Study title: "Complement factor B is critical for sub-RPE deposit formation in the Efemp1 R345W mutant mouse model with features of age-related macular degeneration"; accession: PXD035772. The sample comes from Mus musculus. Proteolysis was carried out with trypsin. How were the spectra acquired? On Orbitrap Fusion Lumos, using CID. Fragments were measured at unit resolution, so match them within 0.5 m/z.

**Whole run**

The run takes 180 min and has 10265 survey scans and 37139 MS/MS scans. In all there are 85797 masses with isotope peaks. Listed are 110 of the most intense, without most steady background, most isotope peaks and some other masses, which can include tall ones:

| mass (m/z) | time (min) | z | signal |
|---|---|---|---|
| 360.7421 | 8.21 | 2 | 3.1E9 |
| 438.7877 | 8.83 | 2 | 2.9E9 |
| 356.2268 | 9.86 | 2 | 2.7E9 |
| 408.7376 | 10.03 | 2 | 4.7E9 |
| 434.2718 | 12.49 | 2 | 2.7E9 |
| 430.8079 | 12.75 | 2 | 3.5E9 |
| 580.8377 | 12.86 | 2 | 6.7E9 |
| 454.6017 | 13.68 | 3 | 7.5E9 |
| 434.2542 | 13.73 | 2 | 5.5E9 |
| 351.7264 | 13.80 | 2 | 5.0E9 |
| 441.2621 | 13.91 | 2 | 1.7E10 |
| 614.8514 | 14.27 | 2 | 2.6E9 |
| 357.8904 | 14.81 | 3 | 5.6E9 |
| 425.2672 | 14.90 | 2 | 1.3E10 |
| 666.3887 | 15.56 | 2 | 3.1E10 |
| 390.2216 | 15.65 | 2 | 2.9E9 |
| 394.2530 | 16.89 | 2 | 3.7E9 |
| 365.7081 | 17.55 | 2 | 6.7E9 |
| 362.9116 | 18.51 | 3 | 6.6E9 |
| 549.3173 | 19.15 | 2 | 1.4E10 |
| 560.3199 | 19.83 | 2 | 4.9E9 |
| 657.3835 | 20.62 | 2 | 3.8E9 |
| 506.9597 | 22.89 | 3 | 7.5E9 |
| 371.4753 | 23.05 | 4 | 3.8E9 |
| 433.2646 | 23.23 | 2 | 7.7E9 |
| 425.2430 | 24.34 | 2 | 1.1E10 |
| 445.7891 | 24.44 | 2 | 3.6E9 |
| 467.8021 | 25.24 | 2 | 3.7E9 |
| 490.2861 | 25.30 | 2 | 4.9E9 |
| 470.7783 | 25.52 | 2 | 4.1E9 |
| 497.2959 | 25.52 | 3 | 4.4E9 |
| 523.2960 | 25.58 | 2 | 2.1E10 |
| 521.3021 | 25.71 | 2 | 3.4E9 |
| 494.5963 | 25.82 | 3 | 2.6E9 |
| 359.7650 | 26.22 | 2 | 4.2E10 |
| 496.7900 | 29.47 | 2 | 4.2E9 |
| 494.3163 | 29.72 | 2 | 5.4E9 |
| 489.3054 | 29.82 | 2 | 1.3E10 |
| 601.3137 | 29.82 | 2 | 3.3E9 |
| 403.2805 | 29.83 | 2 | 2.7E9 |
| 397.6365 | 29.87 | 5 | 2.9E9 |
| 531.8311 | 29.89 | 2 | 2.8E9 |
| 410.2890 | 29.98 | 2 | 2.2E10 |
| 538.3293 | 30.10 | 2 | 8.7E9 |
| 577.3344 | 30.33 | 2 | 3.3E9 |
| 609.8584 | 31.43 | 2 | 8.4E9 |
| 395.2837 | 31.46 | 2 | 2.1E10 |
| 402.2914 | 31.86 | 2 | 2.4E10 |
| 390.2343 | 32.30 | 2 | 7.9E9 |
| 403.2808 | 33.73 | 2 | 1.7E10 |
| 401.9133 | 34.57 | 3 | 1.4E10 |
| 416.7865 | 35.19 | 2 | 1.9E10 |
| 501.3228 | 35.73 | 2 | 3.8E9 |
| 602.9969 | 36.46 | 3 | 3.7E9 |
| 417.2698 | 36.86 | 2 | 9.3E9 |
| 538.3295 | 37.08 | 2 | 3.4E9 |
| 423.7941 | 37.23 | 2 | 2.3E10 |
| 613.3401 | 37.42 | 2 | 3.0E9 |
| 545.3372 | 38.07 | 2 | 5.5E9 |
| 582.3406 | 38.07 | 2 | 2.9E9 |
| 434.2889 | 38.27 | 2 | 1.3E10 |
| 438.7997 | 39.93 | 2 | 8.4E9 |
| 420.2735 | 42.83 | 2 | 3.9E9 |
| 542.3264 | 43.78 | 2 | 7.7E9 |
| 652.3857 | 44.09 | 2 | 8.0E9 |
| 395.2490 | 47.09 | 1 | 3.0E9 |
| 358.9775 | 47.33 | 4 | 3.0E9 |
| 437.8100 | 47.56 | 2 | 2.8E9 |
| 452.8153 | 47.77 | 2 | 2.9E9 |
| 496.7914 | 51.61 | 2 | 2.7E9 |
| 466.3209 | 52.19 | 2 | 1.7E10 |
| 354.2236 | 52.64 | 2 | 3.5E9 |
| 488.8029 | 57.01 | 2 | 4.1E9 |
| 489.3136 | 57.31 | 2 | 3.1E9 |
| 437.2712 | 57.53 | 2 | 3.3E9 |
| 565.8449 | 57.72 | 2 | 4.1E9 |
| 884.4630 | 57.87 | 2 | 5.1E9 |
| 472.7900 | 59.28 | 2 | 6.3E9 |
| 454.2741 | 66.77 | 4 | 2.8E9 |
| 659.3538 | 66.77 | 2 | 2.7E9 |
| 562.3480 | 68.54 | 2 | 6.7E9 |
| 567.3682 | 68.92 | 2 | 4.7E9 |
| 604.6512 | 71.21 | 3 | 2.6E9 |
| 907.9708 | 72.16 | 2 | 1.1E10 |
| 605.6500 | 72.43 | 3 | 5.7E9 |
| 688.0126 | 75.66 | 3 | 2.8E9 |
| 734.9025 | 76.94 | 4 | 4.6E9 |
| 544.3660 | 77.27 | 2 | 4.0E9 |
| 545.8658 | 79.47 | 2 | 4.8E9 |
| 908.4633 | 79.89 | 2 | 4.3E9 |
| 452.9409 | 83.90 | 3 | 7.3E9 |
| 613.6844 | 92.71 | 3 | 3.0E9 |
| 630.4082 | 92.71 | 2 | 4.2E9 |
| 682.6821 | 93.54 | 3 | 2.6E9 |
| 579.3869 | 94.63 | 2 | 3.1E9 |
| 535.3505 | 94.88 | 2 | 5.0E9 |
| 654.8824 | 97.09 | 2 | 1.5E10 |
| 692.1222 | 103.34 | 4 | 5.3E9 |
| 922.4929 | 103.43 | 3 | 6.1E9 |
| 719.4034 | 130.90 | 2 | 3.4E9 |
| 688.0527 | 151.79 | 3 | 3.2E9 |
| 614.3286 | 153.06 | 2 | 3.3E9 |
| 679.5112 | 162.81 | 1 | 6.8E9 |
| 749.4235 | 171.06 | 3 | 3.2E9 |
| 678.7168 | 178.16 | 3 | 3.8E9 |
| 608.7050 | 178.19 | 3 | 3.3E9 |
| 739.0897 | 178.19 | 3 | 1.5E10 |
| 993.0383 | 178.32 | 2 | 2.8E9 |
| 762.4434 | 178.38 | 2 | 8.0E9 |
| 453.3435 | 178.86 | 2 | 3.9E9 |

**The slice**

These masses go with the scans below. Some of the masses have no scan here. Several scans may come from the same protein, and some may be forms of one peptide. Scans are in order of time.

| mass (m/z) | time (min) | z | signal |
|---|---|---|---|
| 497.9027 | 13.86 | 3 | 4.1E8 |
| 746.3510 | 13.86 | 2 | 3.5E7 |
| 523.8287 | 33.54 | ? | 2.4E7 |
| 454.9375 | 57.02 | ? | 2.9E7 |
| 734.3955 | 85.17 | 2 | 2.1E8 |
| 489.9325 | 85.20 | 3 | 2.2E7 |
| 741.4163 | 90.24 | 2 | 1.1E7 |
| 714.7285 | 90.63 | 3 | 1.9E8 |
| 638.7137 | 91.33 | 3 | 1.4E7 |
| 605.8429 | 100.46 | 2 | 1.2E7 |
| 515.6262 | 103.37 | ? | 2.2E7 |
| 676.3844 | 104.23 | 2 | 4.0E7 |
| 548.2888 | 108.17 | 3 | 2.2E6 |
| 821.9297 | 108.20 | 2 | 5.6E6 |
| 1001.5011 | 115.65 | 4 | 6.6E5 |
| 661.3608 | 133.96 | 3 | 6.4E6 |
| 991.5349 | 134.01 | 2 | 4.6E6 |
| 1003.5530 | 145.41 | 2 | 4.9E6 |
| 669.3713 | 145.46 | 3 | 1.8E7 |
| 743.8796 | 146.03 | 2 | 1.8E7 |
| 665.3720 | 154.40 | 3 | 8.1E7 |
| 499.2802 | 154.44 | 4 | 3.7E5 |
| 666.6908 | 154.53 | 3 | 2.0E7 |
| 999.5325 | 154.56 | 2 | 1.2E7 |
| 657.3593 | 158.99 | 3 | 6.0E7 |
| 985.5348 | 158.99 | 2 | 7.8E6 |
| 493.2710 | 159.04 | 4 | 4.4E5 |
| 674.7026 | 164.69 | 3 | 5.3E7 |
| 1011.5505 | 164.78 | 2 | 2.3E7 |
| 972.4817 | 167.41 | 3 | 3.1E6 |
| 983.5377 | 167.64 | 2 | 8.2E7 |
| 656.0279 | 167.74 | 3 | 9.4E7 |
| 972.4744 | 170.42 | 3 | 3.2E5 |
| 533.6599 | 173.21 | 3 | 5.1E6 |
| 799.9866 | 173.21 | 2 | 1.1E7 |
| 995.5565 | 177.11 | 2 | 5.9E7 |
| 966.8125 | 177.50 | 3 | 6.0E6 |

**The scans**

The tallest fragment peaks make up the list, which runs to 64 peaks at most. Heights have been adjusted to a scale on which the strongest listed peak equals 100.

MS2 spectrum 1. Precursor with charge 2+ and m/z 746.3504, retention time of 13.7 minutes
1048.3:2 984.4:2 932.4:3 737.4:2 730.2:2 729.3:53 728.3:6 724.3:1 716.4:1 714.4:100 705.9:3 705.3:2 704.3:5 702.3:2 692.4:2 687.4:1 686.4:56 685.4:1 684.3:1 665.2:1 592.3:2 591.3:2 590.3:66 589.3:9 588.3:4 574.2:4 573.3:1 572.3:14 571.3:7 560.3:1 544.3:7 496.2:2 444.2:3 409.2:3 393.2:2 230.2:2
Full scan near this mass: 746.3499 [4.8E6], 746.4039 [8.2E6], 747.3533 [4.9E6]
Proposed peptide: [TMT6plex]-VDEETEHTM[Oxidation]R [fairly confident, 90%]
Peak annotations:
444.2 → b2
737.4 → parent-H2O^2
932.4 → b6

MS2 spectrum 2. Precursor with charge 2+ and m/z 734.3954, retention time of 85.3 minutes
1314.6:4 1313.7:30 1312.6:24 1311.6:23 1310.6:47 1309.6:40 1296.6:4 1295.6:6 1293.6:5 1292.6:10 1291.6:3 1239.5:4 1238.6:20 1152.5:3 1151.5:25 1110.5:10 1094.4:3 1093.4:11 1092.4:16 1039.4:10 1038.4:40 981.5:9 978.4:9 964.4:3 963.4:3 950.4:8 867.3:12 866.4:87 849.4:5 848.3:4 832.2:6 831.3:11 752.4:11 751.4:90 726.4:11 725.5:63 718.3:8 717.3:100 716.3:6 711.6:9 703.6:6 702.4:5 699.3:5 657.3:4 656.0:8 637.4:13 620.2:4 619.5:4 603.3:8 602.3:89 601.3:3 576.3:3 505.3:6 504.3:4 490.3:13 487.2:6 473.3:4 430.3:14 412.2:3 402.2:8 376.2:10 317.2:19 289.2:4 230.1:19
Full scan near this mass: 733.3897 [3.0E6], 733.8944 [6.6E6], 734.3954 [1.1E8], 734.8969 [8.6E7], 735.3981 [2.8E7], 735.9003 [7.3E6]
Proposed peptide: [TMT6plex]-SIGDDNFNK[TMT6plex] [confident, 99%]
Peak annotations:
289.2 → a1
317.2 → b1
376.2 → y1
402.2 → a2
412.2 → b2-H2O
430.3 → b2
473.3 → y2-NH3
487.2 → b3
490.3 → y2
576.3 → y8^2
602.3 → b4
603.3 → b4+i
619.5 → y3-H2O
620.2 → y3-NH3
637.4 → y3
699.3 → b5-H2O
717.3 → b5
718.3 → b5+i
725.5 → parent-H2O^2
751.4 → y4
752.4 → y4+i
831.3 → b6
832.2 → b6+i
849.4 → y5-NH3
866.4 → y5
867.3 → y5+i
950.4 → a7
963.4 → y6-H2O
964.4 → y6-NH3
978.4 → b7
981.5 → y6
1038.4 → y7
1039.4 → y7+i
1092.4 → b8
1093.4 → b8+i
1151.5 → y8
1152.5 → y8+i

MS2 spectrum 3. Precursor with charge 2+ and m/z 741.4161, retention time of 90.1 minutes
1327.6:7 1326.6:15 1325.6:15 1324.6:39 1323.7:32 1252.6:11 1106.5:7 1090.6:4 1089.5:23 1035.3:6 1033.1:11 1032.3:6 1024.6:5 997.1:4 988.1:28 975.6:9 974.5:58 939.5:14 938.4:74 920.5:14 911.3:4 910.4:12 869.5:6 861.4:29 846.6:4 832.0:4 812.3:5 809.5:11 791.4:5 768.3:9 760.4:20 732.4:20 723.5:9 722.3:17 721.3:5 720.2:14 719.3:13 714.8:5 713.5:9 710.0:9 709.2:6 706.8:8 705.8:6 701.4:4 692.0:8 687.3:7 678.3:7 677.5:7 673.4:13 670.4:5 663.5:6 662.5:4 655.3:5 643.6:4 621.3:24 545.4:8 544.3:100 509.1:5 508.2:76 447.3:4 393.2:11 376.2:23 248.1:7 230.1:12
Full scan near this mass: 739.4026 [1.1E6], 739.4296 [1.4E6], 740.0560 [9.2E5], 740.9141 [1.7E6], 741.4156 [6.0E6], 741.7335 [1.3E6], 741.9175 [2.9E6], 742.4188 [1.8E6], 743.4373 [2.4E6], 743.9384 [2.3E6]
Proposed peptide: [TMT6plex]-YDLTSEPAK[TMT6plex] [confident, 99%]
Peak annotations:
376.2 → y1
393.2 → b1
447.3 → y2
508.2 → b2
509.1 → b2+i
544.3 → y3
621.3 → b3
673.4 → y4
722.3 → b4
723.5 → b4+i
732.4 → parent-H2O^2
760.4 → y5
791.4 → b5-H2O
809.5 → b5
861.4 → y6
910.4 → a6
920.5 → b6-H2O
938.4 → b6
939.5 → b6+i
974.5 → y7
975.6 → y7+i
1089.5 → y8
1090.6 → y8+i
1106.5 → b8

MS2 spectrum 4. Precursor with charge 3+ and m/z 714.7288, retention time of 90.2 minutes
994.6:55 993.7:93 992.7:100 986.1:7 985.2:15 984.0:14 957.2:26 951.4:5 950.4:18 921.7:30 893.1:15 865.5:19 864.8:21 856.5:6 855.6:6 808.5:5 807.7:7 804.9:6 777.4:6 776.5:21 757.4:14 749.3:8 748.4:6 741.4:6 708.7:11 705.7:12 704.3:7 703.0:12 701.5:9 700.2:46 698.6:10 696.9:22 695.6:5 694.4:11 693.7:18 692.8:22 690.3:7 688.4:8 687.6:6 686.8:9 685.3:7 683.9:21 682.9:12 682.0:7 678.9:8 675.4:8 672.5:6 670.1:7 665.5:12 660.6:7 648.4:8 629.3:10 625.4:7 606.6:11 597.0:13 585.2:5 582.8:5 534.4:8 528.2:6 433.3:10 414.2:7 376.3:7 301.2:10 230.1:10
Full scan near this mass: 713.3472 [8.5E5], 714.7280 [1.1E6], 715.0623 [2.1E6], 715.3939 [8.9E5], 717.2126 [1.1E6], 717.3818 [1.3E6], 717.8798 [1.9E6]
Proposed peptide: [TMT6plex]-AINTFPYRGGSTNTGK[TMT6plex] [confident, 99%]
Peak annotations:
301.2 → b1
376.3 → y1
414.2 → b2
433.3 → y2
528.2 → b3
534.4 → y3
597.0 → b8^2
625.4 → b9^2
629.3 → b4
648.4 → y4
683.9 → y11^2
708.7 → parent-H2O^3
749.3 → y5
757.4 → y12^2
776.5 → b5
777.4 → b5+i
804.9 → b13^2
864.8 → y14^2
921.7 → y15^2
950.4 → y8
951.4 → y8+i

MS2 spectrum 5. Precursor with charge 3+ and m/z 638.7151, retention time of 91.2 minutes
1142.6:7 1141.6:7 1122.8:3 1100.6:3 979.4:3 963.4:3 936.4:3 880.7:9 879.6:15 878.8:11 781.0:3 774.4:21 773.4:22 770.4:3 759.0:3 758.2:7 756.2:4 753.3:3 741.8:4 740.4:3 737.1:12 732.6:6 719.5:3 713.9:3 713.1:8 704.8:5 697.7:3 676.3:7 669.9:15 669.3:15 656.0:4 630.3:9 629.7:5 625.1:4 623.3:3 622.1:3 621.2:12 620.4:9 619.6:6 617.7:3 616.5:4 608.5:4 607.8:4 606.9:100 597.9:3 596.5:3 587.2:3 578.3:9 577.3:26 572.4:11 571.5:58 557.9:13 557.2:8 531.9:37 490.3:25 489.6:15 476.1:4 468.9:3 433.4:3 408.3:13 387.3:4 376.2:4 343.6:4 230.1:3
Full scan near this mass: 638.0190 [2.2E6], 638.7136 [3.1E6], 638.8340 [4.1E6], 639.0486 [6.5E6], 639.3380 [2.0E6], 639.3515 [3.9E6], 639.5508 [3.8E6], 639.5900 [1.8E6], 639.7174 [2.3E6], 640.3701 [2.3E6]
Proposed peptide: [TMT6plex]-K[TMT6plex]VEYYPVSGGK[TMT6plex] [confident, 99%]
Peak annotations:
376.2 → y1
387.3 → y6^2
408.3 → b3^2
433.4 → y2
468.9 → y7^2
489.6 → b4^2
490.3 → y3
571.5 → b5^2
577.3 → y4
578.3 → y4+i
669.3 → b7^2 or b2-NH3
676.3 → y5
713.1 → b8^2
773.4 → y6
936.4 → y7
1141.6 → b5

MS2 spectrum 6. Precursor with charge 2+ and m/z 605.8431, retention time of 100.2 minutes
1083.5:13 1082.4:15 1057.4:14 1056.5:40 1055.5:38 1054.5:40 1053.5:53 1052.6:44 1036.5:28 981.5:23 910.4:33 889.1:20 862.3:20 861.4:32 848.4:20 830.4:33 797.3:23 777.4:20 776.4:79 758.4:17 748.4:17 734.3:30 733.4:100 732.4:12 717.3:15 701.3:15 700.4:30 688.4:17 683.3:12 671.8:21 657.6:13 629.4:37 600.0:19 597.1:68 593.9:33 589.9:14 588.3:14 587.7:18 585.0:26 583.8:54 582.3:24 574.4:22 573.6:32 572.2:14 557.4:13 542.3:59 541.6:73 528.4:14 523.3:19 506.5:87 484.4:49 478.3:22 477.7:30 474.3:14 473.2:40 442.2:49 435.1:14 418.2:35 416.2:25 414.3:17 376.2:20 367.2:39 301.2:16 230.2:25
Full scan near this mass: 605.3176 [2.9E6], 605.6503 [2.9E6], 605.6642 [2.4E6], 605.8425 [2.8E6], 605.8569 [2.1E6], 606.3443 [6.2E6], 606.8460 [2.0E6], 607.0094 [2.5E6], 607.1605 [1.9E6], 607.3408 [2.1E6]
Compared with scan 4, this peptide measures about 931.49 Da lighter. Recurring here: that scan's b1, b2, b3, b4 and b5.
Proposed peptide: [TMT6plex]-AINTFPYR [confident, 99%]
Peak annotations:
301.2 → b1
414.3 → b2
435.1 → y3
528.4 → b3
582.3 → y4
597.1 → parent-H2O^2
629.4 → b4
683.3 → y5
758.4 → b5-H2O
776.4 → b5
777.4 → b5+i
797.3 → y6
910.4 → y7
1036.5 → b7

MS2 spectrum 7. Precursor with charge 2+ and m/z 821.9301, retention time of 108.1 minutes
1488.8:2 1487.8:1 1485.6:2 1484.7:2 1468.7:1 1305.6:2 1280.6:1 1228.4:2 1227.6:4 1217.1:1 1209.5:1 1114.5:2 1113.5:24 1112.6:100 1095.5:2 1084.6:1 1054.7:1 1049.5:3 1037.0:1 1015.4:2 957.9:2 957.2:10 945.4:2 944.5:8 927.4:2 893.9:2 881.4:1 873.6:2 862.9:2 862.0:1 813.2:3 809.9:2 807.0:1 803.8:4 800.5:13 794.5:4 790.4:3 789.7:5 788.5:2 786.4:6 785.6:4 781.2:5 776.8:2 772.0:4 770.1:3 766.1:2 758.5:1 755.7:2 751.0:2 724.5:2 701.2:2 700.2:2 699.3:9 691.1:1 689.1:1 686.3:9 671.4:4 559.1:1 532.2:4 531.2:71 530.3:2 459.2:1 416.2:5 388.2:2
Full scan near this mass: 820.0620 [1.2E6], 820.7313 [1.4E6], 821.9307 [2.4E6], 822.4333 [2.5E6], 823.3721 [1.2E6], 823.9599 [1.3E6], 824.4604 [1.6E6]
Proposed peptide: [TMT6plex]-WDPAPGPVQQYR [confident, 99%]
Peak annotations:
416.2 → b1
531.2 → b2
532.2 → b2+i
671.4 → a4
699.3 → b4
700.2 → b4+i
790.4 → y6
944.5 → y8
945.4 → y8+i
1049.5 → b8
1095.5 → y10-NH3
1112.6 → y10
1113.5 → y10+i
1227.6 → y11
1228.4 → y11+i
1305.6 → b10

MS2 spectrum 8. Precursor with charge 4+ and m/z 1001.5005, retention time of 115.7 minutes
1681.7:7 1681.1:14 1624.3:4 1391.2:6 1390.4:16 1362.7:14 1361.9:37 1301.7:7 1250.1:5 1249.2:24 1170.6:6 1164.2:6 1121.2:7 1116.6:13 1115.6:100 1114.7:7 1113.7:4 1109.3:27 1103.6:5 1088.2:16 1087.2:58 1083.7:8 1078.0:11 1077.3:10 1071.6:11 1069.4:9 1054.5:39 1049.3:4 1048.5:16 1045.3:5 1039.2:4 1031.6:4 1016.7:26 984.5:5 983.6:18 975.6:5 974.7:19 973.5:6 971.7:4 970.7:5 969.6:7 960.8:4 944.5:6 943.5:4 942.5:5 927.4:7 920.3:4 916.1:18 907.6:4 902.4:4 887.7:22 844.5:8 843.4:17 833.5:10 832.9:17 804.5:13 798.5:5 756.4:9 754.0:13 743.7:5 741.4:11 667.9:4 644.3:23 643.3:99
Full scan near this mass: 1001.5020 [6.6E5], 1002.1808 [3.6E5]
Proposed peptide: [TMT6plex]-GINGAVGPP[Oxidation]GP[Oxidation]RGDTGP[Oxidation]P[Oxidation]GPQGPP[Oxidation]GPQGPNGLSIPGEQGR [doubtful, 35%]; or [TMT6plex]-GINGAVGP[Oxidation]P[Oxidation]GPRGDTGP[Oxidation]P[Oxidation]GPQGPP[Oxidation]GPQGPNGLSIPGEQGR [doubtful, 25%]
The site of the modification is ambiguous.
Peak annotations (best match):
643.3 → y6
644.3 → y6+i
667.9 → b12^2
741.4 → b6
754.0 → b14^2 or y15^2
756.4 → y7
798.5 → b7
804.5 → b15^2
832.9 → b16^2
843.4 → y8
844.5 → y8+i
887.7 → y18^2
916.1 → y19^2
974.7 → b19^2
1069.4 → y33^3
1078.0 → b21-H2O^2
1087.2 → b21^2
1113.7 → y23^2
1115.6 → b22^2
1249.2 → y26^2 or b25^2
1361.9 → b27^2
1390.4 → b28^2
1624.3 → b33^2
1681.1 → b34^2

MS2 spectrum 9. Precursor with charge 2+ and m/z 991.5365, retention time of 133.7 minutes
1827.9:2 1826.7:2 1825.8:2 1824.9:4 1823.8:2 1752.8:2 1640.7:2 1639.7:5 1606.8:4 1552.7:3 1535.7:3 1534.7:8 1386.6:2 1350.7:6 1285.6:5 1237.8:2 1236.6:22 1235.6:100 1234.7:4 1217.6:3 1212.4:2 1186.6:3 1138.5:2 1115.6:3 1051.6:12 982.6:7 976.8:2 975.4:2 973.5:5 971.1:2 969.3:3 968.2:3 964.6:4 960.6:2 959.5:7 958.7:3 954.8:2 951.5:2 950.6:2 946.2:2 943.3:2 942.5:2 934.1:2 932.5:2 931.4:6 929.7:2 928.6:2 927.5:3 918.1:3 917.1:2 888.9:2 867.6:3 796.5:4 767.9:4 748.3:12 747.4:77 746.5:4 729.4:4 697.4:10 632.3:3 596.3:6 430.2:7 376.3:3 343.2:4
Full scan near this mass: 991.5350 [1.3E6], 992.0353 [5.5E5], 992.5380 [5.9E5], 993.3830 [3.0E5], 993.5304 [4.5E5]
Proposed peptide: [TMT6plex]-LSW[Oxidation]DPSPSAVTGYK[TMT6plex] [fairly confident, 90%]
Peak annotations:
343.2 → b1
376.3 → y1
430.2 → b2
596.3 → y3
632.3 → b3
697.4 → y4
729.4 → b4-H2O
747.4 → b4
748.3 → b4+i
767.9 → y12-H2O^2
796.5 → y5
867.6 → y6
931.4 → b6
932.5 → b6+i
982.6 → parent-H2O^2
1051.6 → y8
1115.6 → b8
1138.5 → y9
1186.6 → b9
1217.6 → y10-H2O
1235.6 → y10
1236.6 → y10+i
1285.6 → b10
1350.7 → y11
1386.6 → b11
1534.7 → y12-H2O
1552.7 → y12
1606.8 → b13
1639.7 → y13
1640.7 → y13+i

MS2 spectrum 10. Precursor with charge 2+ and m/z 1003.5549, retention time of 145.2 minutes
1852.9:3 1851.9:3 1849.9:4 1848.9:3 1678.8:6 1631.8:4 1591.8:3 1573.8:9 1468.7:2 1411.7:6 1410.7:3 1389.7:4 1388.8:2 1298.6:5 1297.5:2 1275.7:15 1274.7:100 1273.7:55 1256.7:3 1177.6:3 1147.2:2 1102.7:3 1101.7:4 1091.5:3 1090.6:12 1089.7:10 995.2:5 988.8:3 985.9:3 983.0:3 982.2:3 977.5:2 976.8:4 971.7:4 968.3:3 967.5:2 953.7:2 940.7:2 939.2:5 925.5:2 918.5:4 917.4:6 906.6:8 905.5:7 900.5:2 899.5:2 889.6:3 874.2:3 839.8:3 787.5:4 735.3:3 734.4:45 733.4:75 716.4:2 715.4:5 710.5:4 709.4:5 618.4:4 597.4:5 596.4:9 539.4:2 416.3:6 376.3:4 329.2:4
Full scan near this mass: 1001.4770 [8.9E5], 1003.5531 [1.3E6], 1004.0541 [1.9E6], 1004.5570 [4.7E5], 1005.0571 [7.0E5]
Proposed peptide: [TMT6plex]-VSW[Oxidation]DPSPSPVLGYK[TMT6plex] [fairly confident, 90%]
Peak annotations:
329.2 → b1
376.3 → y1
416.3 → b2
539.4 → y2
596.4 → y3
618.4 → b3
709.4 → y4
715.4 → b4-H2O
716.4 → b4-H2O+i
733.4 → b4
734.4 → b4+i
889.6 → a6
899.5 → b6-H2O
905.5 → y6
917.4 → b6
918.5 → b6+i
1089.7 → y8
1101.7 → b8
1102.7 → b8+i
1256.7 → y10-NH3
1273.7 → y10
1297.5 → b10
1388.8 → y11
1410.7 → b11
1573.8 → y12-NH3

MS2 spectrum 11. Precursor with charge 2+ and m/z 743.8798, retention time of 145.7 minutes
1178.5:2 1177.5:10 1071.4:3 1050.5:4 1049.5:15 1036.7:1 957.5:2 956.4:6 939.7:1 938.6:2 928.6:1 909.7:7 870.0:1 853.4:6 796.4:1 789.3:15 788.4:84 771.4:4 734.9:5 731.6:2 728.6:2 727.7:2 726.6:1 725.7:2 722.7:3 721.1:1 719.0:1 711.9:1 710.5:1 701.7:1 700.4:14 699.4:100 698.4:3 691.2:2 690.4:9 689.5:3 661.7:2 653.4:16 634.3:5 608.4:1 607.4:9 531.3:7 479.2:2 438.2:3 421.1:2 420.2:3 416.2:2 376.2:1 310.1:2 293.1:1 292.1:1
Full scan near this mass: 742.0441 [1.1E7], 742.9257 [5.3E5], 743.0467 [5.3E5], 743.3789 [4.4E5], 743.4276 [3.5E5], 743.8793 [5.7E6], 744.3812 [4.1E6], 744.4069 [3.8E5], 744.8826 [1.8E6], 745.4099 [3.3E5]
Compared with scan 7, this peptide measures about 156.10 Da lighter. The peaks in common include scan 7's b1, b2, b4 and b8. Moved by the same mass: that scan's y6 to 634.3 (y5 here), y8 to 788.4 (y7 here), y10 to 956.4 (y9 here), y11 to 1071.4 (y10 here).
Proposed peptide: [TMT6plex]-WDPAPGPVQQY [confident, 99%]
Peak annotations:
310.1 → y2
416.2 → b1
420.2 → y3-H2O
438.2 → y3
531.3 → b2
634.3 → y5
699.4 → b4
700.4 → b4+i
734.9 → parent-H2O^2
771.4 → y7-NH3
788.4 → y7
789.3 → y7+i
796.4 → b5
853.4 → b6
956.4 → y9
957.5 → y9+i
1049.5 → b8
1050.5 → b8+i
1071.4 → y10
1177.5 → b9
1178.5 → b9+i

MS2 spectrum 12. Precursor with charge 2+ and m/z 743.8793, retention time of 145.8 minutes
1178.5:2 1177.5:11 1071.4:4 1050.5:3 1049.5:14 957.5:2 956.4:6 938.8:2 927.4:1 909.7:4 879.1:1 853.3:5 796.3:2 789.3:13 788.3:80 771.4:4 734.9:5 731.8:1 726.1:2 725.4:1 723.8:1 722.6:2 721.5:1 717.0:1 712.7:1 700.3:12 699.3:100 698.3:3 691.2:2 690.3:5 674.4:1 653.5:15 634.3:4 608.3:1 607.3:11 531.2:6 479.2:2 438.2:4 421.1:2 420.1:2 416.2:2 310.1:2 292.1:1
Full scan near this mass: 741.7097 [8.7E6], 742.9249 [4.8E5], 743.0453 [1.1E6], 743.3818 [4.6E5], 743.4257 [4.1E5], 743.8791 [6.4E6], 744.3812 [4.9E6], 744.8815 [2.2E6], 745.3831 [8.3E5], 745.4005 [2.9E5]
The same precursor as scan 11 and at about the same time. Recurring here: that scan's b8, b9, y2, y3, y5, y7, y9 and y10.
Proposed peptide: [TMT6plex]-WDPAPGPVQQY [confident, 99%]
Peak annotations:
310.1 → y2
416.2 → b1
420.1 → y3-H2O
421.1 → y3-NH3
438.2 → y3
531.2 → b2
634.3 → y5
699.3 → b4
700.3 → b4+i
734.9 → parent-H2O^2
771.4 → y7-NH3
788.3 → y7
789.3 → y7+i
853.3 → b6
956.4 → y9
957.5 → y9+i
1049.5 → b8
1050.5 → b8+i
1071.4 → y10
1177.5 → b9
1178.5 → b9+i

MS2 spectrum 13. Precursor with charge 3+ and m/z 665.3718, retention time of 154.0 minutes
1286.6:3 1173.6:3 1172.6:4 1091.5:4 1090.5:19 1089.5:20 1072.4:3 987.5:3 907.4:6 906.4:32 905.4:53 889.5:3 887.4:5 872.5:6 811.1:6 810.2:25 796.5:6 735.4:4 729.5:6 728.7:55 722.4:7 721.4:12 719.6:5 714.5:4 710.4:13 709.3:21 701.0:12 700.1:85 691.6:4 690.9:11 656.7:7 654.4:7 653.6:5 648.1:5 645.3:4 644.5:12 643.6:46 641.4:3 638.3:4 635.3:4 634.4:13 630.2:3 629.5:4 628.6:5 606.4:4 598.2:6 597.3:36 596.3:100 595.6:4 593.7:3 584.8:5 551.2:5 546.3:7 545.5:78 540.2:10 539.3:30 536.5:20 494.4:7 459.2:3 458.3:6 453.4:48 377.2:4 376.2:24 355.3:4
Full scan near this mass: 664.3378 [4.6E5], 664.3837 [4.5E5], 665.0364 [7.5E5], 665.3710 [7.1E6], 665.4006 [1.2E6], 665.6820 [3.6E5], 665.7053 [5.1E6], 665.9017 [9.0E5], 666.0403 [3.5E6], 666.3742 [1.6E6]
Against scan 10, the neutral mass is about 12.00 Da lighter. Shared peaks include that scan's y1, y2, y3 and y4. Shifted by that mass: that scan's b3 to 606.4, b4 to 721.4, b6 to 905.4, b8 to 1089.5.
Proposed peptide: [TMT6plex]-VSW[Trp->Kynurenin]DPSPSPVLGYK[TMT6plex] [fairly confident, 85%]
Peak annotations:
355.3 → y4^2
376.2 → y1
377.2 → y1+i
453.4 → y6^2 or b6^2
536.5 → y8-H2O^2 or b8-H2O^2
539.3 → y2
540.2 → y2+i
545.5 → y8^2 or b8^2
593.7 → b9^2
596.3 → y3
597.3 → y3+i
606.4 → b3
634.4 → b10-H2O^2
643.6 → b10^2
690.9 → b11-H2O^2
700.1 → b11^2
709.3 → y4
721.4 → b4
722.4 → b4+i
728.7 → b12^2
810.2 → b13^2
905.4 → b6
906.4 → b6+i
1089.5 → b8

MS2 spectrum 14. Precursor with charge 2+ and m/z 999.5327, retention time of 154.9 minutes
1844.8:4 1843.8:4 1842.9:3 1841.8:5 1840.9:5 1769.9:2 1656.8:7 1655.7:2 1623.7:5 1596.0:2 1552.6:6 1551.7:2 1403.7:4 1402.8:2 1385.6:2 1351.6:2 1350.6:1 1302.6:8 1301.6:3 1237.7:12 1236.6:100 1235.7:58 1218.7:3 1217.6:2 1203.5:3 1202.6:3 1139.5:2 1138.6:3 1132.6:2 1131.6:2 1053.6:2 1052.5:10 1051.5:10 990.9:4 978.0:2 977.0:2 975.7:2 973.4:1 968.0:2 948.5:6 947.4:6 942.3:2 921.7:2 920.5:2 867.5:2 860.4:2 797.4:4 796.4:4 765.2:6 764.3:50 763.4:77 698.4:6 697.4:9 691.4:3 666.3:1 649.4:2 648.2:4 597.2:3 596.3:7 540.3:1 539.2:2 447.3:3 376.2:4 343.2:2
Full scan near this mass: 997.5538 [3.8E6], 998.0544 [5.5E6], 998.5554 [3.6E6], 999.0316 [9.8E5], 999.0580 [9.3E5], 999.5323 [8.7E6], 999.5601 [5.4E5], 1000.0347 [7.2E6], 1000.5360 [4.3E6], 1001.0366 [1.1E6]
Against scan 9, this peptide measures about 15.99 Da heavier. Recurring here: scan 9's y1, y3, y4, y5, y6, y8, y9 and y10. Shifted by that mass: scan 9's b3 to 648.2, b4 to 763.4, b6 to 947.4, b8 to 1131.6, b9 to 1202.6.
Proposed peptide: [TMT6plex]-LSW[Dioxidation]DPSPSAVTGYK[TMT6plex] [fairly confident, 90%]
Peak annotations:
343.2 → b1
376.2 → y1
539.2 → y2
596.3 → y3
597.2 → y3+i
648.2 → b3
649.4 → b3+i
697.4 → y4
763.4 → b4
764.3 → b4+i
796.4 → y5
860.4 → b5
867.5 → y6
947.4 → b6
1051.5 → y8
1131.6 → b8
1138.6 → y9
1139.5 → y9+i
1202.6 → b9
1217.6 → y10-H2O
1218.7 → y10-NH3
1235.7 → y10
1301.6 → b10
1551.7 → y12-NH3

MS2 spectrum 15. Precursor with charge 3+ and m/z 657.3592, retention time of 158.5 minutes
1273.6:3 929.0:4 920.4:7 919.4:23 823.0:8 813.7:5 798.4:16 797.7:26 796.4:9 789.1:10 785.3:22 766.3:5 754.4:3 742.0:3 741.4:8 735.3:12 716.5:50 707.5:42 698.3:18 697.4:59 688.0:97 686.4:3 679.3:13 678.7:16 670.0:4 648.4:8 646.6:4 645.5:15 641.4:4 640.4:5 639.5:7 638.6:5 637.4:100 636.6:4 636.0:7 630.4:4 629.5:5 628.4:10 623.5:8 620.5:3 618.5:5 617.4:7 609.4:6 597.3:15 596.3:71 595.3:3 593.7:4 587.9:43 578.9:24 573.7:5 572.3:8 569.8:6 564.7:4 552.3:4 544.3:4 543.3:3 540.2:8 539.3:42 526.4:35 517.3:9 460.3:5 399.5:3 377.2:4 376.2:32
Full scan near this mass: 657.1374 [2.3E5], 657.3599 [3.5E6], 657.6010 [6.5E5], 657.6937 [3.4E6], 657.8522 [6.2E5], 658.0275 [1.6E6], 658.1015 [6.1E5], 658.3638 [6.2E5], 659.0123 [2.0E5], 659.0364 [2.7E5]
Relative to scan 9, the neutral mass is about 12.00 Da lighter. The peaks in common include scan 9's y1, y3, y4 and y5. Moved by the same mass: that scan's b4 to 735.3, b6 to 919.4, b10 to 1273.6.
Proposed peptide: [TMT6plex]-LSW[Trp->Kynurenin]DPSPSAVTGYK[TMT6plex] [fairly confident, 85%]
Peak annotations:
376.2 → y1
377.2 → y1+i
517.3 → y8-H2O^2
526.4 → y8^2
539.3 → y2
540.2 → y2+i
552.3 → b8^2
569.8 → y9^2
578.9 → b9-H2O^2
587.9 → b9^2
596.3 → y3
597.3 → y3+i
628.4 → b10-H2O^2
637.4 → b10^2
688.0 → b11^2
697.4 → y4
698.3 → y4+i
707.5 → b12-H2O^2
716.5 → b12^2
735.3 → b4
789.1 → b13-H2O^2
796.4 → y5
797.7 → b13^2
919.4 → b6
920.4 → b6+i
1273.6 → b10

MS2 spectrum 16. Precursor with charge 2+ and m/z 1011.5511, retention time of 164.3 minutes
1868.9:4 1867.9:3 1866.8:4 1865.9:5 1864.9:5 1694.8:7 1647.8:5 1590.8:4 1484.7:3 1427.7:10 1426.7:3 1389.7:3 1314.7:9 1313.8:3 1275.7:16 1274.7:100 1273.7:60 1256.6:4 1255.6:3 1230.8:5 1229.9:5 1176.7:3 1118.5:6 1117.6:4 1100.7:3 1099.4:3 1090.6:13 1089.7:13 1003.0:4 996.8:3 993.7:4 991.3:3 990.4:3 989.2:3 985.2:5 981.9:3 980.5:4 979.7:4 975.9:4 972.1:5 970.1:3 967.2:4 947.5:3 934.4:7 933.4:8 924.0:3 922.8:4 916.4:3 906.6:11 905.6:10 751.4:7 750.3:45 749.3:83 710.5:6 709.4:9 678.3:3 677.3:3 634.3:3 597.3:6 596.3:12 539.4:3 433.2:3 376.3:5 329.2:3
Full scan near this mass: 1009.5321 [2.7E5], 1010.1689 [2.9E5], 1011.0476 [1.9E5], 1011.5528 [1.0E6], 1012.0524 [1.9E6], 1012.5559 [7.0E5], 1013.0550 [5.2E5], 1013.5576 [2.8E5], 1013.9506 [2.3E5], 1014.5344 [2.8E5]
Compared with scan 10, this peptide measures about 15.99 Da heavier. Recurring here: scan 10's b1, y1, y2, y3, y4, y6, y8 and y10. Shifted by that mass: scan 10's b3 to 634.3, b4 to 749.3, b6 to 933.4, b8 to 1117.6, b10 to 1313.8.
Proposed peptide: [TMT6plex]-VSW[Dioxidation]DPSPSPVLGYK[TMT6plex] [fairly confident, 85%]
Peak annotations:
329.2 → b1
376.3 → y1
539.4 → y2
596.3 → y3
634.3 → b3
709.4 → y4
749.3 → b4
750.3 → b4+i
905.6 → y6
916.4 → b6-NH3
933.4 → b6
1089.7 → y8
1099.4 → b8-H2O
1117.6 → b8
1176.7 → y9
1255.6 → y10-H2O
1256.6 → y10-NH3
1273.7 → y10
1313.8 → b10
1426.7 → b11

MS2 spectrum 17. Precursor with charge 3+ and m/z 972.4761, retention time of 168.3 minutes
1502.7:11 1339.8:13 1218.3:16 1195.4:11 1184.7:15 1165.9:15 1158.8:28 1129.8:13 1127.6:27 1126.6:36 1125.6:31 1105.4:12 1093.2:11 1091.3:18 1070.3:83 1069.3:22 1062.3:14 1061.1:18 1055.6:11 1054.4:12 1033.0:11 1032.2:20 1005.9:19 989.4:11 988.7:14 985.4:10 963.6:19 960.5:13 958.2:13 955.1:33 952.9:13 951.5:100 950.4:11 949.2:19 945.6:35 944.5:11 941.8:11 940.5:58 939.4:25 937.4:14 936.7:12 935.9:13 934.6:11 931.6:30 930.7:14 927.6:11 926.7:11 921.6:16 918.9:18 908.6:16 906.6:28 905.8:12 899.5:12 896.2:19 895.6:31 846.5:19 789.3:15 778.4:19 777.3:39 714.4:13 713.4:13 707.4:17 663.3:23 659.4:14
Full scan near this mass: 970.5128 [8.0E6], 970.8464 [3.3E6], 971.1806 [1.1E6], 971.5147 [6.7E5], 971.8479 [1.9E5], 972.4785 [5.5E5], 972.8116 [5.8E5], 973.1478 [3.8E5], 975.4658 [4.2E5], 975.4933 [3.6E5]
Proposed peptide: [TMT6plex]-M[Oxidation]IATDPDDTHAYN[Deamidated]VADFESLSK[TMT6plex] [fairly confident, 90%]
Peak annotations:
663.3 → y4
707.4 → b11^2
777.3 → b5
778.4 → b5+i
846.5 → b13^2
895.6 → b14^2
906.6 → y14^2
931.6 → b15^2
939.4 → y6
955.1 → y15-H2O^2
989.4 → b7
1054.4 → y7
1070.3 → y17^2
1125.6 → y8
1126.6 → b18^2
1339.8 → y10
1502.7 → y11

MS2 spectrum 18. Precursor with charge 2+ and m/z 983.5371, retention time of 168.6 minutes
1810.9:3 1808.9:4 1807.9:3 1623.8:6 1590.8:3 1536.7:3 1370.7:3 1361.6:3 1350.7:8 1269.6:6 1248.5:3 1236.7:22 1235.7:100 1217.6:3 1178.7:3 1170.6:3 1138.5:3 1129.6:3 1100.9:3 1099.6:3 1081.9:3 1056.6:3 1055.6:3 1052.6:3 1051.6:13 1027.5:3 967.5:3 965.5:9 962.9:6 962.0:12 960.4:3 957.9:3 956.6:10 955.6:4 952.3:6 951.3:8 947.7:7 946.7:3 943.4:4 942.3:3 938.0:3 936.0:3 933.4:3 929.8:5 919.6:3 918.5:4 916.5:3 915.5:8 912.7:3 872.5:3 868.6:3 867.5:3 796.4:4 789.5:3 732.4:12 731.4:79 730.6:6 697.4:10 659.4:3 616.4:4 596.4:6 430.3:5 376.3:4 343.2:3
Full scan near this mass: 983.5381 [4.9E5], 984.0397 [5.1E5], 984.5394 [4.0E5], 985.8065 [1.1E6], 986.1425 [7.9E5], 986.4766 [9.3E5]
Against scan 15, this peptide measures about 4.00 Da lighter. Shared peaks include scan 15's y1, y3, y4 and y5. Shifted by that mass: that scan's b4 to 731.4, b6 to 915.5, b10 to 1269.6.
Proposed peptide: [TMT6plex]-LSWDPSPSAVTGYK[TMT6plex] [confident, 99%]
Peak annotations:
343.2 → b1
376.3 → y1
430.3 → b2
596.4 → y3
616.4 → b3
697.4 → y4
731.4 → b4
732.4 → b4+i
796.4 → y5
867.5 → y6
915.5 → b6
916.5 → b6+i
1051.6 → y8
1052.6 → y8+i
1099.6 → b8
1138.5 → y9
1170.6 → b9
1217.6 → y10-H2O
1235.7 → y10
1236.7 → y10+i
1269.6 → b10
1350.7 → y11
1370.7 → b11
1536.7 → y12
1590.8 → b13
1623.8 → y13

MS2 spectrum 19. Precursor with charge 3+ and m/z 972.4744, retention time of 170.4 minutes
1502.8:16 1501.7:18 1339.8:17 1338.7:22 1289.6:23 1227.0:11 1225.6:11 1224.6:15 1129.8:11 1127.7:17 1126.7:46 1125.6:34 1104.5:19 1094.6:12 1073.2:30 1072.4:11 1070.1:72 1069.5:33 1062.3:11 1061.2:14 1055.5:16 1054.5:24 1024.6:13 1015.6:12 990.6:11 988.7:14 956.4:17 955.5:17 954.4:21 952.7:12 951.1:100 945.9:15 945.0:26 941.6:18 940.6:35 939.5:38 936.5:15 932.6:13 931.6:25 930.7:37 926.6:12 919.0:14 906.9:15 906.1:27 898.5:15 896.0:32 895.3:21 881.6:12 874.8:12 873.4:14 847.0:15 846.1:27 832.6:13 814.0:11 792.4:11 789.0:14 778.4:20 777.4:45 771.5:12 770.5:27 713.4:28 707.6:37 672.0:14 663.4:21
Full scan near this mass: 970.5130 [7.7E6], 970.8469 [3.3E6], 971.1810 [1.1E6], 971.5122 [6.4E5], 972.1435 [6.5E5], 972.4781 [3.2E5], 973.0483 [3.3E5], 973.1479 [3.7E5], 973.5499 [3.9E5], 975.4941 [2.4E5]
The same precursor as scan 17, but 2 min later. Shared peaks include that scan's b5, b11^2, b14^2, y4, y6, y7, y8 and y17^2.
Proposed peptide: [TMT6plex]-M[Oxidation]IATDPDDTHAYN[Deamidated]VADFESLSK[TMT6plex] [leaning, 80%]; or [TMT6plex]-M[Oxidation]IATDPDDTHAYNVADFESLSK[TMT6plex] as its M+1 isotope [doubtful, 5%]
A deamidated peptide is hard to tell from a heavier isotope of the unmodified one.
Peak annotations (best match):
663.4 → y4
672.0 → b10^2
707.6 → b11^2
777.4 → b5
778.4 → b5+i
789.0 → b12^2
792.4 → y5
896.0 → b14^2
939.5 → y6
1054.5 → y7
1055.5 → y7+i
1070.1 → y17^2
1104.5 → b8
1125.6 → y8
1224.6 → y9
1225.6 → y9+i
1227.0 → b20^2

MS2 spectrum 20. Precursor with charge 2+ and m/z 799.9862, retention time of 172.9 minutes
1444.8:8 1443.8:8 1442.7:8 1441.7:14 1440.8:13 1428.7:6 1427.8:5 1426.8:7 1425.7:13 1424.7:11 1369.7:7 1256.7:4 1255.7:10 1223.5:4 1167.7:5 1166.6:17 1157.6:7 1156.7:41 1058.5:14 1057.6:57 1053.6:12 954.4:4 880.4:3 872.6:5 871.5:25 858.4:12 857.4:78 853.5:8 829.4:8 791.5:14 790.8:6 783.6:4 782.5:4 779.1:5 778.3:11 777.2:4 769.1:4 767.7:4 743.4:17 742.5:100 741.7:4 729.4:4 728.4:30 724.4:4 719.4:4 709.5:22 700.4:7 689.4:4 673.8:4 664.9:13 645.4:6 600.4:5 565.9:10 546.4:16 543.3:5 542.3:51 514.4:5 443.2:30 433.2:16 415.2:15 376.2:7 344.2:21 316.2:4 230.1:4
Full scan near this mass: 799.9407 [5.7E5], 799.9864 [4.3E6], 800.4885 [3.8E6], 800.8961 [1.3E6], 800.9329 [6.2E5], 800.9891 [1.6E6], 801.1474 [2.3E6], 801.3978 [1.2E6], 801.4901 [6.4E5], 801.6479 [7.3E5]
Proposed peptide: [TMT6plex]-NVVWEPVLGK[TMT6plex] [confident, 99%]
Peak annotations:
316.2 → a1
344.2 → b1
376.2 → y1
415.2 → a2 or y2-H2O
433.2 → y2
443.2 → b2
514.4 → a3
542.3 → b3
543.3 → b3+i
546.4 → y3
645.4 → y4
700.4 → a4
724.4 → y5-H2O
728.4 → b4
729.4 → b4+i
742.5 → y5
743.4 → y5+i
829.4 → a5
853.5 → y6-H2O
857.4 → b5
858.4 → b5+i
871.5 → y6
872.6 → y6+i
954.4 → b6
1053.6 → b7
1057.6 → y7
1058.5 → y7+i
1156.7 → y8
1157.6 → y8+i
1166.6 → b8
1167.7 → b8+i
1255.7 → y9
1256.7 → y9+i

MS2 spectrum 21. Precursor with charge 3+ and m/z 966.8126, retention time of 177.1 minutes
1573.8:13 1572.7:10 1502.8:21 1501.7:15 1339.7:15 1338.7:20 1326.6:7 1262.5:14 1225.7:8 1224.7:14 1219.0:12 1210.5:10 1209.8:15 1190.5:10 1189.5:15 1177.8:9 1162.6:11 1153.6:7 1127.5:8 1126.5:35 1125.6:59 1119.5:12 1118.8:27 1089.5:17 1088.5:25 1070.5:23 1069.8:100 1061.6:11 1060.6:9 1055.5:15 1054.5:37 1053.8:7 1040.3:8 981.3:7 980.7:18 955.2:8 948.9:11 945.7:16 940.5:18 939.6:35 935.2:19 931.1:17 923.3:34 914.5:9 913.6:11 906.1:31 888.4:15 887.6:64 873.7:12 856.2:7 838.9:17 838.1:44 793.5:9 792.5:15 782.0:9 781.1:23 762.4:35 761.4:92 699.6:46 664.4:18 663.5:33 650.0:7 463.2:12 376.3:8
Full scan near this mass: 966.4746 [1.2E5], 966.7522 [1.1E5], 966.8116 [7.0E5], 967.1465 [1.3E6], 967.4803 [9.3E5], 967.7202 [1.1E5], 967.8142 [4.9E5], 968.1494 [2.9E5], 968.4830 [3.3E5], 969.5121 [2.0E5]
Compared with scan 17, the neutral mass is about 16.99 Da lighter. Shared peaks include that scan's y4, y6, y7, y8 and y17^2. Shifted by that mass, divided by the ion's charge: scan 17's b13^2 to 838.1, b14^2 to 887.6, b15^2 to 923.3.
Proposed peptide: [TMT6plex]-MIATDPDDTHAYNVADFESLSK[TMT6plex] [confident, 99%]
Peak annotations:
376.3 → y1
463.2 → y2
663.5 → y4
664.4 → y4+i
699.6 → b11^2
761.4 → b5
762.4 → b5+i
781.1 → b12^2
792.5 → y5
793.5 → y5+i
838.1 → b13^2
887.6 → b14^2
906.1 → y14^2
923.3 → b15^2
939.6 → y6
940.5 → y6+i
980.7 → b16^2
1053.8 → b17^2
1054.5 → y7
1055.5 → y7+i
1060.6 → y17-H2O^2 or a8
1069.8 → y17^2
1070.5 → b8-H2O
1088.5 → b8
1089.5 → b8+i
1118.8 → b18^2
1125.6 → y8
1126.5 → y8+i
1177.8 → y19^2
1189.5 → b9
1190.5 → b9+i
1209.8 → b20-H2O^2
1219.0 → b20^2
1224.7 → y9
1225.7 → y9+i
1262.5 → b21^2
1326.6 → b10
1338.7 → y10
1339.7 → y10+i
1501.7 → y11
1572.7 → y12

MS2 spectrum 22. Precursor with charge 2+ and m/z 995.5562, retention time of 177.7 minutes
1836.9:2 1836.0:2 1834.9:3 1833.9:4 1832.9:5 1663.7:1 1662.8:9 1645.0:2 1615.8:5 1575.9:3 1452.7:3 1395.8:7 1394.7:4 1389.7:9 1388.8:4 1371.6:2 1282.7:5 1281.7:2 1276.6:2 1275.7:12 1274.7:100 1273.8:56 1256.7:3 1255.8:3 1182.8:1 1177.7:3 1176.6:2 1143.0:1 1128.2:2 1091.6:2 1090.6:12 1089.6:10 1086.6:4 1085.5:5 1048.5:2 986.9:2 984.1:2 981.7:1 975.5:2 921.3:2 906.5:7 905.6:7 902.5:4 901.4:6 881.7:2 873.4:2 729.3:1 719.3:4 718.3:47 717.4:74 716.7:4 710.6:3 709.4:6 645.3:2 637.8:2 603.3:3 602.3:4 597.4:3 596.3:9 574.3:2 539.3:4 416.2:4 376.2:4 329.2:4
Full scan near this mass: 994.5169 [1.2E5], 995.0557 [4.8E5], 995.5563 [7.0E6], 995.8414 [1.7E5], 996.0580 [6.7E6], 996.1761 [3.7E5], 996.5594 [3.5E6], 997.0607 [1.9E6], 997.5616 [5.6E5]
Relative to scan 13, the neutral mass is about 4.00 Da lighter. Shared peaks include scan 13's y1, y2, y3 and y4. Shifted by that mass: scan 13's b3 to 602.3, b4 to 717.4, b6 to 901.4, b8 to 1085.5.
Proposed peptide: [TMT6plex]-VSWDPSPSPVLGYK[TMT6plex] [confident, 99%]
Peak annotations:
329.2 → b1
376.2 → y1
416.2 → b2
539.3 → y2
574.3 → a3
596.3 → y3
597.4 → y3+i
602.3 → b3
709.4 → y4
710.6 → y4+i
717.4 → b4
901.4 → b6
902.5 → b6+i
905.6 → y6
1085.5 → b8
1089.6 → y8
1255.8 → y10-H2O
1256.7 → y10-NH3
1273.8 → y10
1281.7 → b10
1388.8 → y11
1394.7 → b11

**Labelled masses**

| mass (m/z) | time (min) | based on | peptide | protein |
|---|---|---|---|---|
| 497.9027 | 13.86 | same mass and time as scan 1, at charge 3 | [TMT6plex]-VDEETEHTM[Oxidation]R | Col12a1 |
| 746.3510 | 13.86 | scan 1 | [TMT6plex]-VDEETEHTM[Oxidation]R | Col12a1 |
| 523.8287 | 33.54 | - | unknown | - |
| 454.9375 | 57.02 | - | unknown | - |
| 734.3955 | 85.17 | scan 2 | [TMT6plex]-SIGDDNFNK[TMT6plex] | Col12a1 (or a close relative) |
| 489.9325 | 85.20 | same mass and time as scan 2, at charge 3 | [TMT6plex]-SIGDDNFNK[TMT6plex] | Col12a1 (or a close relative) |
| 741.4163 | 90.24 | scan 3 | [TMT6plex]-YDLTSEPAK[TMT6plex] | Col12a1 |
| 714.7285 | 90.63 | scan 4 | [TMT6plex]-AINTFPYRGGSTNTGK[TMT6plex] | Col12a1 |
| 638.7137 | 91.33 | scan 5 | [TMT6plex]-K[TMT6plex]VEYYPVSGGK[TMT6plex] | Col12a1 |
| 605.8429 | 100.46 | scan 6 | [TMT6plex]-AINTFPYR | Col12a1 |
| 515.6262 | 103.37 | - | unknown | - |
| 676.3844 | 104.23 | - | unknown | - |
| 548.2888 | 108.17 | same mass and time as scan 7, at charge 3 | [TMT6plex]-WDPAPGPVQQYR | Col12a1 |
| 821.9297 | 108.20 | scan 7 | [TMT6plex]-WDPAPGPVQQYR | Col12a1 |
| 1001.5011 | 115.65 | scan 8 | [TMT6plex]-GINGAVGPP[Oxidation]GP[Oxidation]RGDTGP[Oxidation]P[Oxidation]GPQGPP[Oxidation]GPQGPNGLSIPGEQGR (only a guess) | Col12a1, if the peptide is right |
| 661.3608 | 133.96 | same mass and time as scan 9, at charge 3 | [TMT6plex]-LSW[Oxidation]DPSPSAVTGYK[TMT6plex] | Col12a1 |
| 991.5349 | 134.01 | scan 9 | [TMT6plex]-LSW[Oxidation]DPSPSAVTGYK[TMT6plex] | Col12a1 |
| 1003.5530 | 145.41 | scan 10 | [TMT6plex]-VSW[Oxidation]DPSPSPVLGYK[TMT6plex] | Col12a1 |
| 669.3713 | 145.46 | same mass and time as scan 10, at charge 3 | [TMT6plex]-VSW[Oxidation]DPSPSPVLGYK[TMT6plex] | Col12a1 |
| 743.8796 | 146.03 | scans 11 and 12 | [TMT6plex]-WDPAPGPVQQY | Col12a1 |
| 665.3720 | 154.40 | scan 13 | [TMT6plex]-VSW[Trp->Kynurenin]DPSPSPVLGYK[TMT6plex] | Col12a1 |
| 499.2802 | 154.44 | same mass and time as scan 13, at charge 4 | [TMT6plex]-VSW[Trp->Kynurenin]DPSPSPVLGYK[TMT6plex] | Col12a1 |
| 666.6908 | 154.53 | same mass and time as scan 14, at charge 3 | [TMT6plex]-LSW[Dioxidation]DPSPSAVTGYK[TMT6plex] | Col12a1 |
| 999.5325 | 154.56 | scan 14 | [TMT6plex]-LSW[Dioxidation]DPSPSAVTGYK[TMT6plex] | Col12a1 |
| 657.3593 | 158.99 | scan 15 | [TMT6plex]-LSW[Trp->Kynurenin]DPSPSAVTGYK[TMT6plex] | Col12a1 |
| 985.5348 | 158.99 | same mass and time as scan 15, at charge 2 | [TMT6plex]-LSW[Trp->Kynurenin]DPSPSAVTGYK[TMT6plex] | Col12a1 |
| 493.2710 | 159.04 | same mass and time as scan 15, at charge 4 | [TMT6plex]-LSW[Trp->Kynurenin]DPSPSAVTGYK[TMT6plex] | Col12a1 |
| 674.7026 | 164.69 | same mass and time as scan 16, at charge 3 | [TMT6plex]-VSW[Dioxidation]DPSPSPVLGYK[TMT6plex] | Col12a1 |
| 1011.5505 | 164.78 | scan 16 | [TMT6plex]-VSW[Dioxidation]DPSPSPVLGYK[TMT6plex] | Col12a1 |
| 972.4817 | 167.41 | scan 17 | [TMT6plex]-M[Oxidation]IATDPDDTHAYN[Deamidated]VADFESLSK[TMT6plex] | Col12a1 |
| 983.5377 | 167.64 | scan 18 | [TMT6plex]-LSWDPSPSAVTGYK[TMT6plex] | Col12a1 |
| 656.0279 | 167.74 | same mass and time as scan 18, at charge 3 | [TMT6plex]-LSWDPSPSAVTGYK[TMT6plex] | Col12a1 |
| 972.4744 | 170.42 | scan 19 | [TMT6plex]-M[Oxidation]IATDPDDTHAYN[Deamidated]VADFESLSK[TMT6plex] (uncertain) | Col12a1 |
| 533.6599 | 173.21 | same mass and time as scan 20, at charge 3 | [TMT6plex]-NVVWEPVLGK[TMT6plex] | Col12a1 |
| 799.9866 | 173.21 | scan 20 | [TMT6plex]-NVVWEPVLGK[TMT6plex] | Col12a1 |
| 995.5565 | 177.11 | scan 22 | [TMT6plex]-VSWDPSPSPVLGYK[TMT6plex] | Col12a1 |
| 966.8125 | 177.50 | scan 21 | [TMT6plex]-MIATDPDDTHAYNVADFESLSK[TMT6plex] | Col12a1 |

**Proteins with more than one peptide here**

- Scans 1, 2, 3, 4, 5, 6, 7, 9, 10, 11, 12, 13, 14, 15, 16, 17, 18, 19, 20, 21 and 22: 12 peptides of Collagen alpha-1(XII) chain (Col12a1, Q60847). These scans cover residues 352-365, 506-521, 1004-1013, 1345-1366, 1416-1426, 1550-1558, 1583-1592, 1956-1967, 2136-2149 and 2335-2343 of its 3120 residues. 1 of the peptides could also come from a close relative. Scan 8 may belong here too.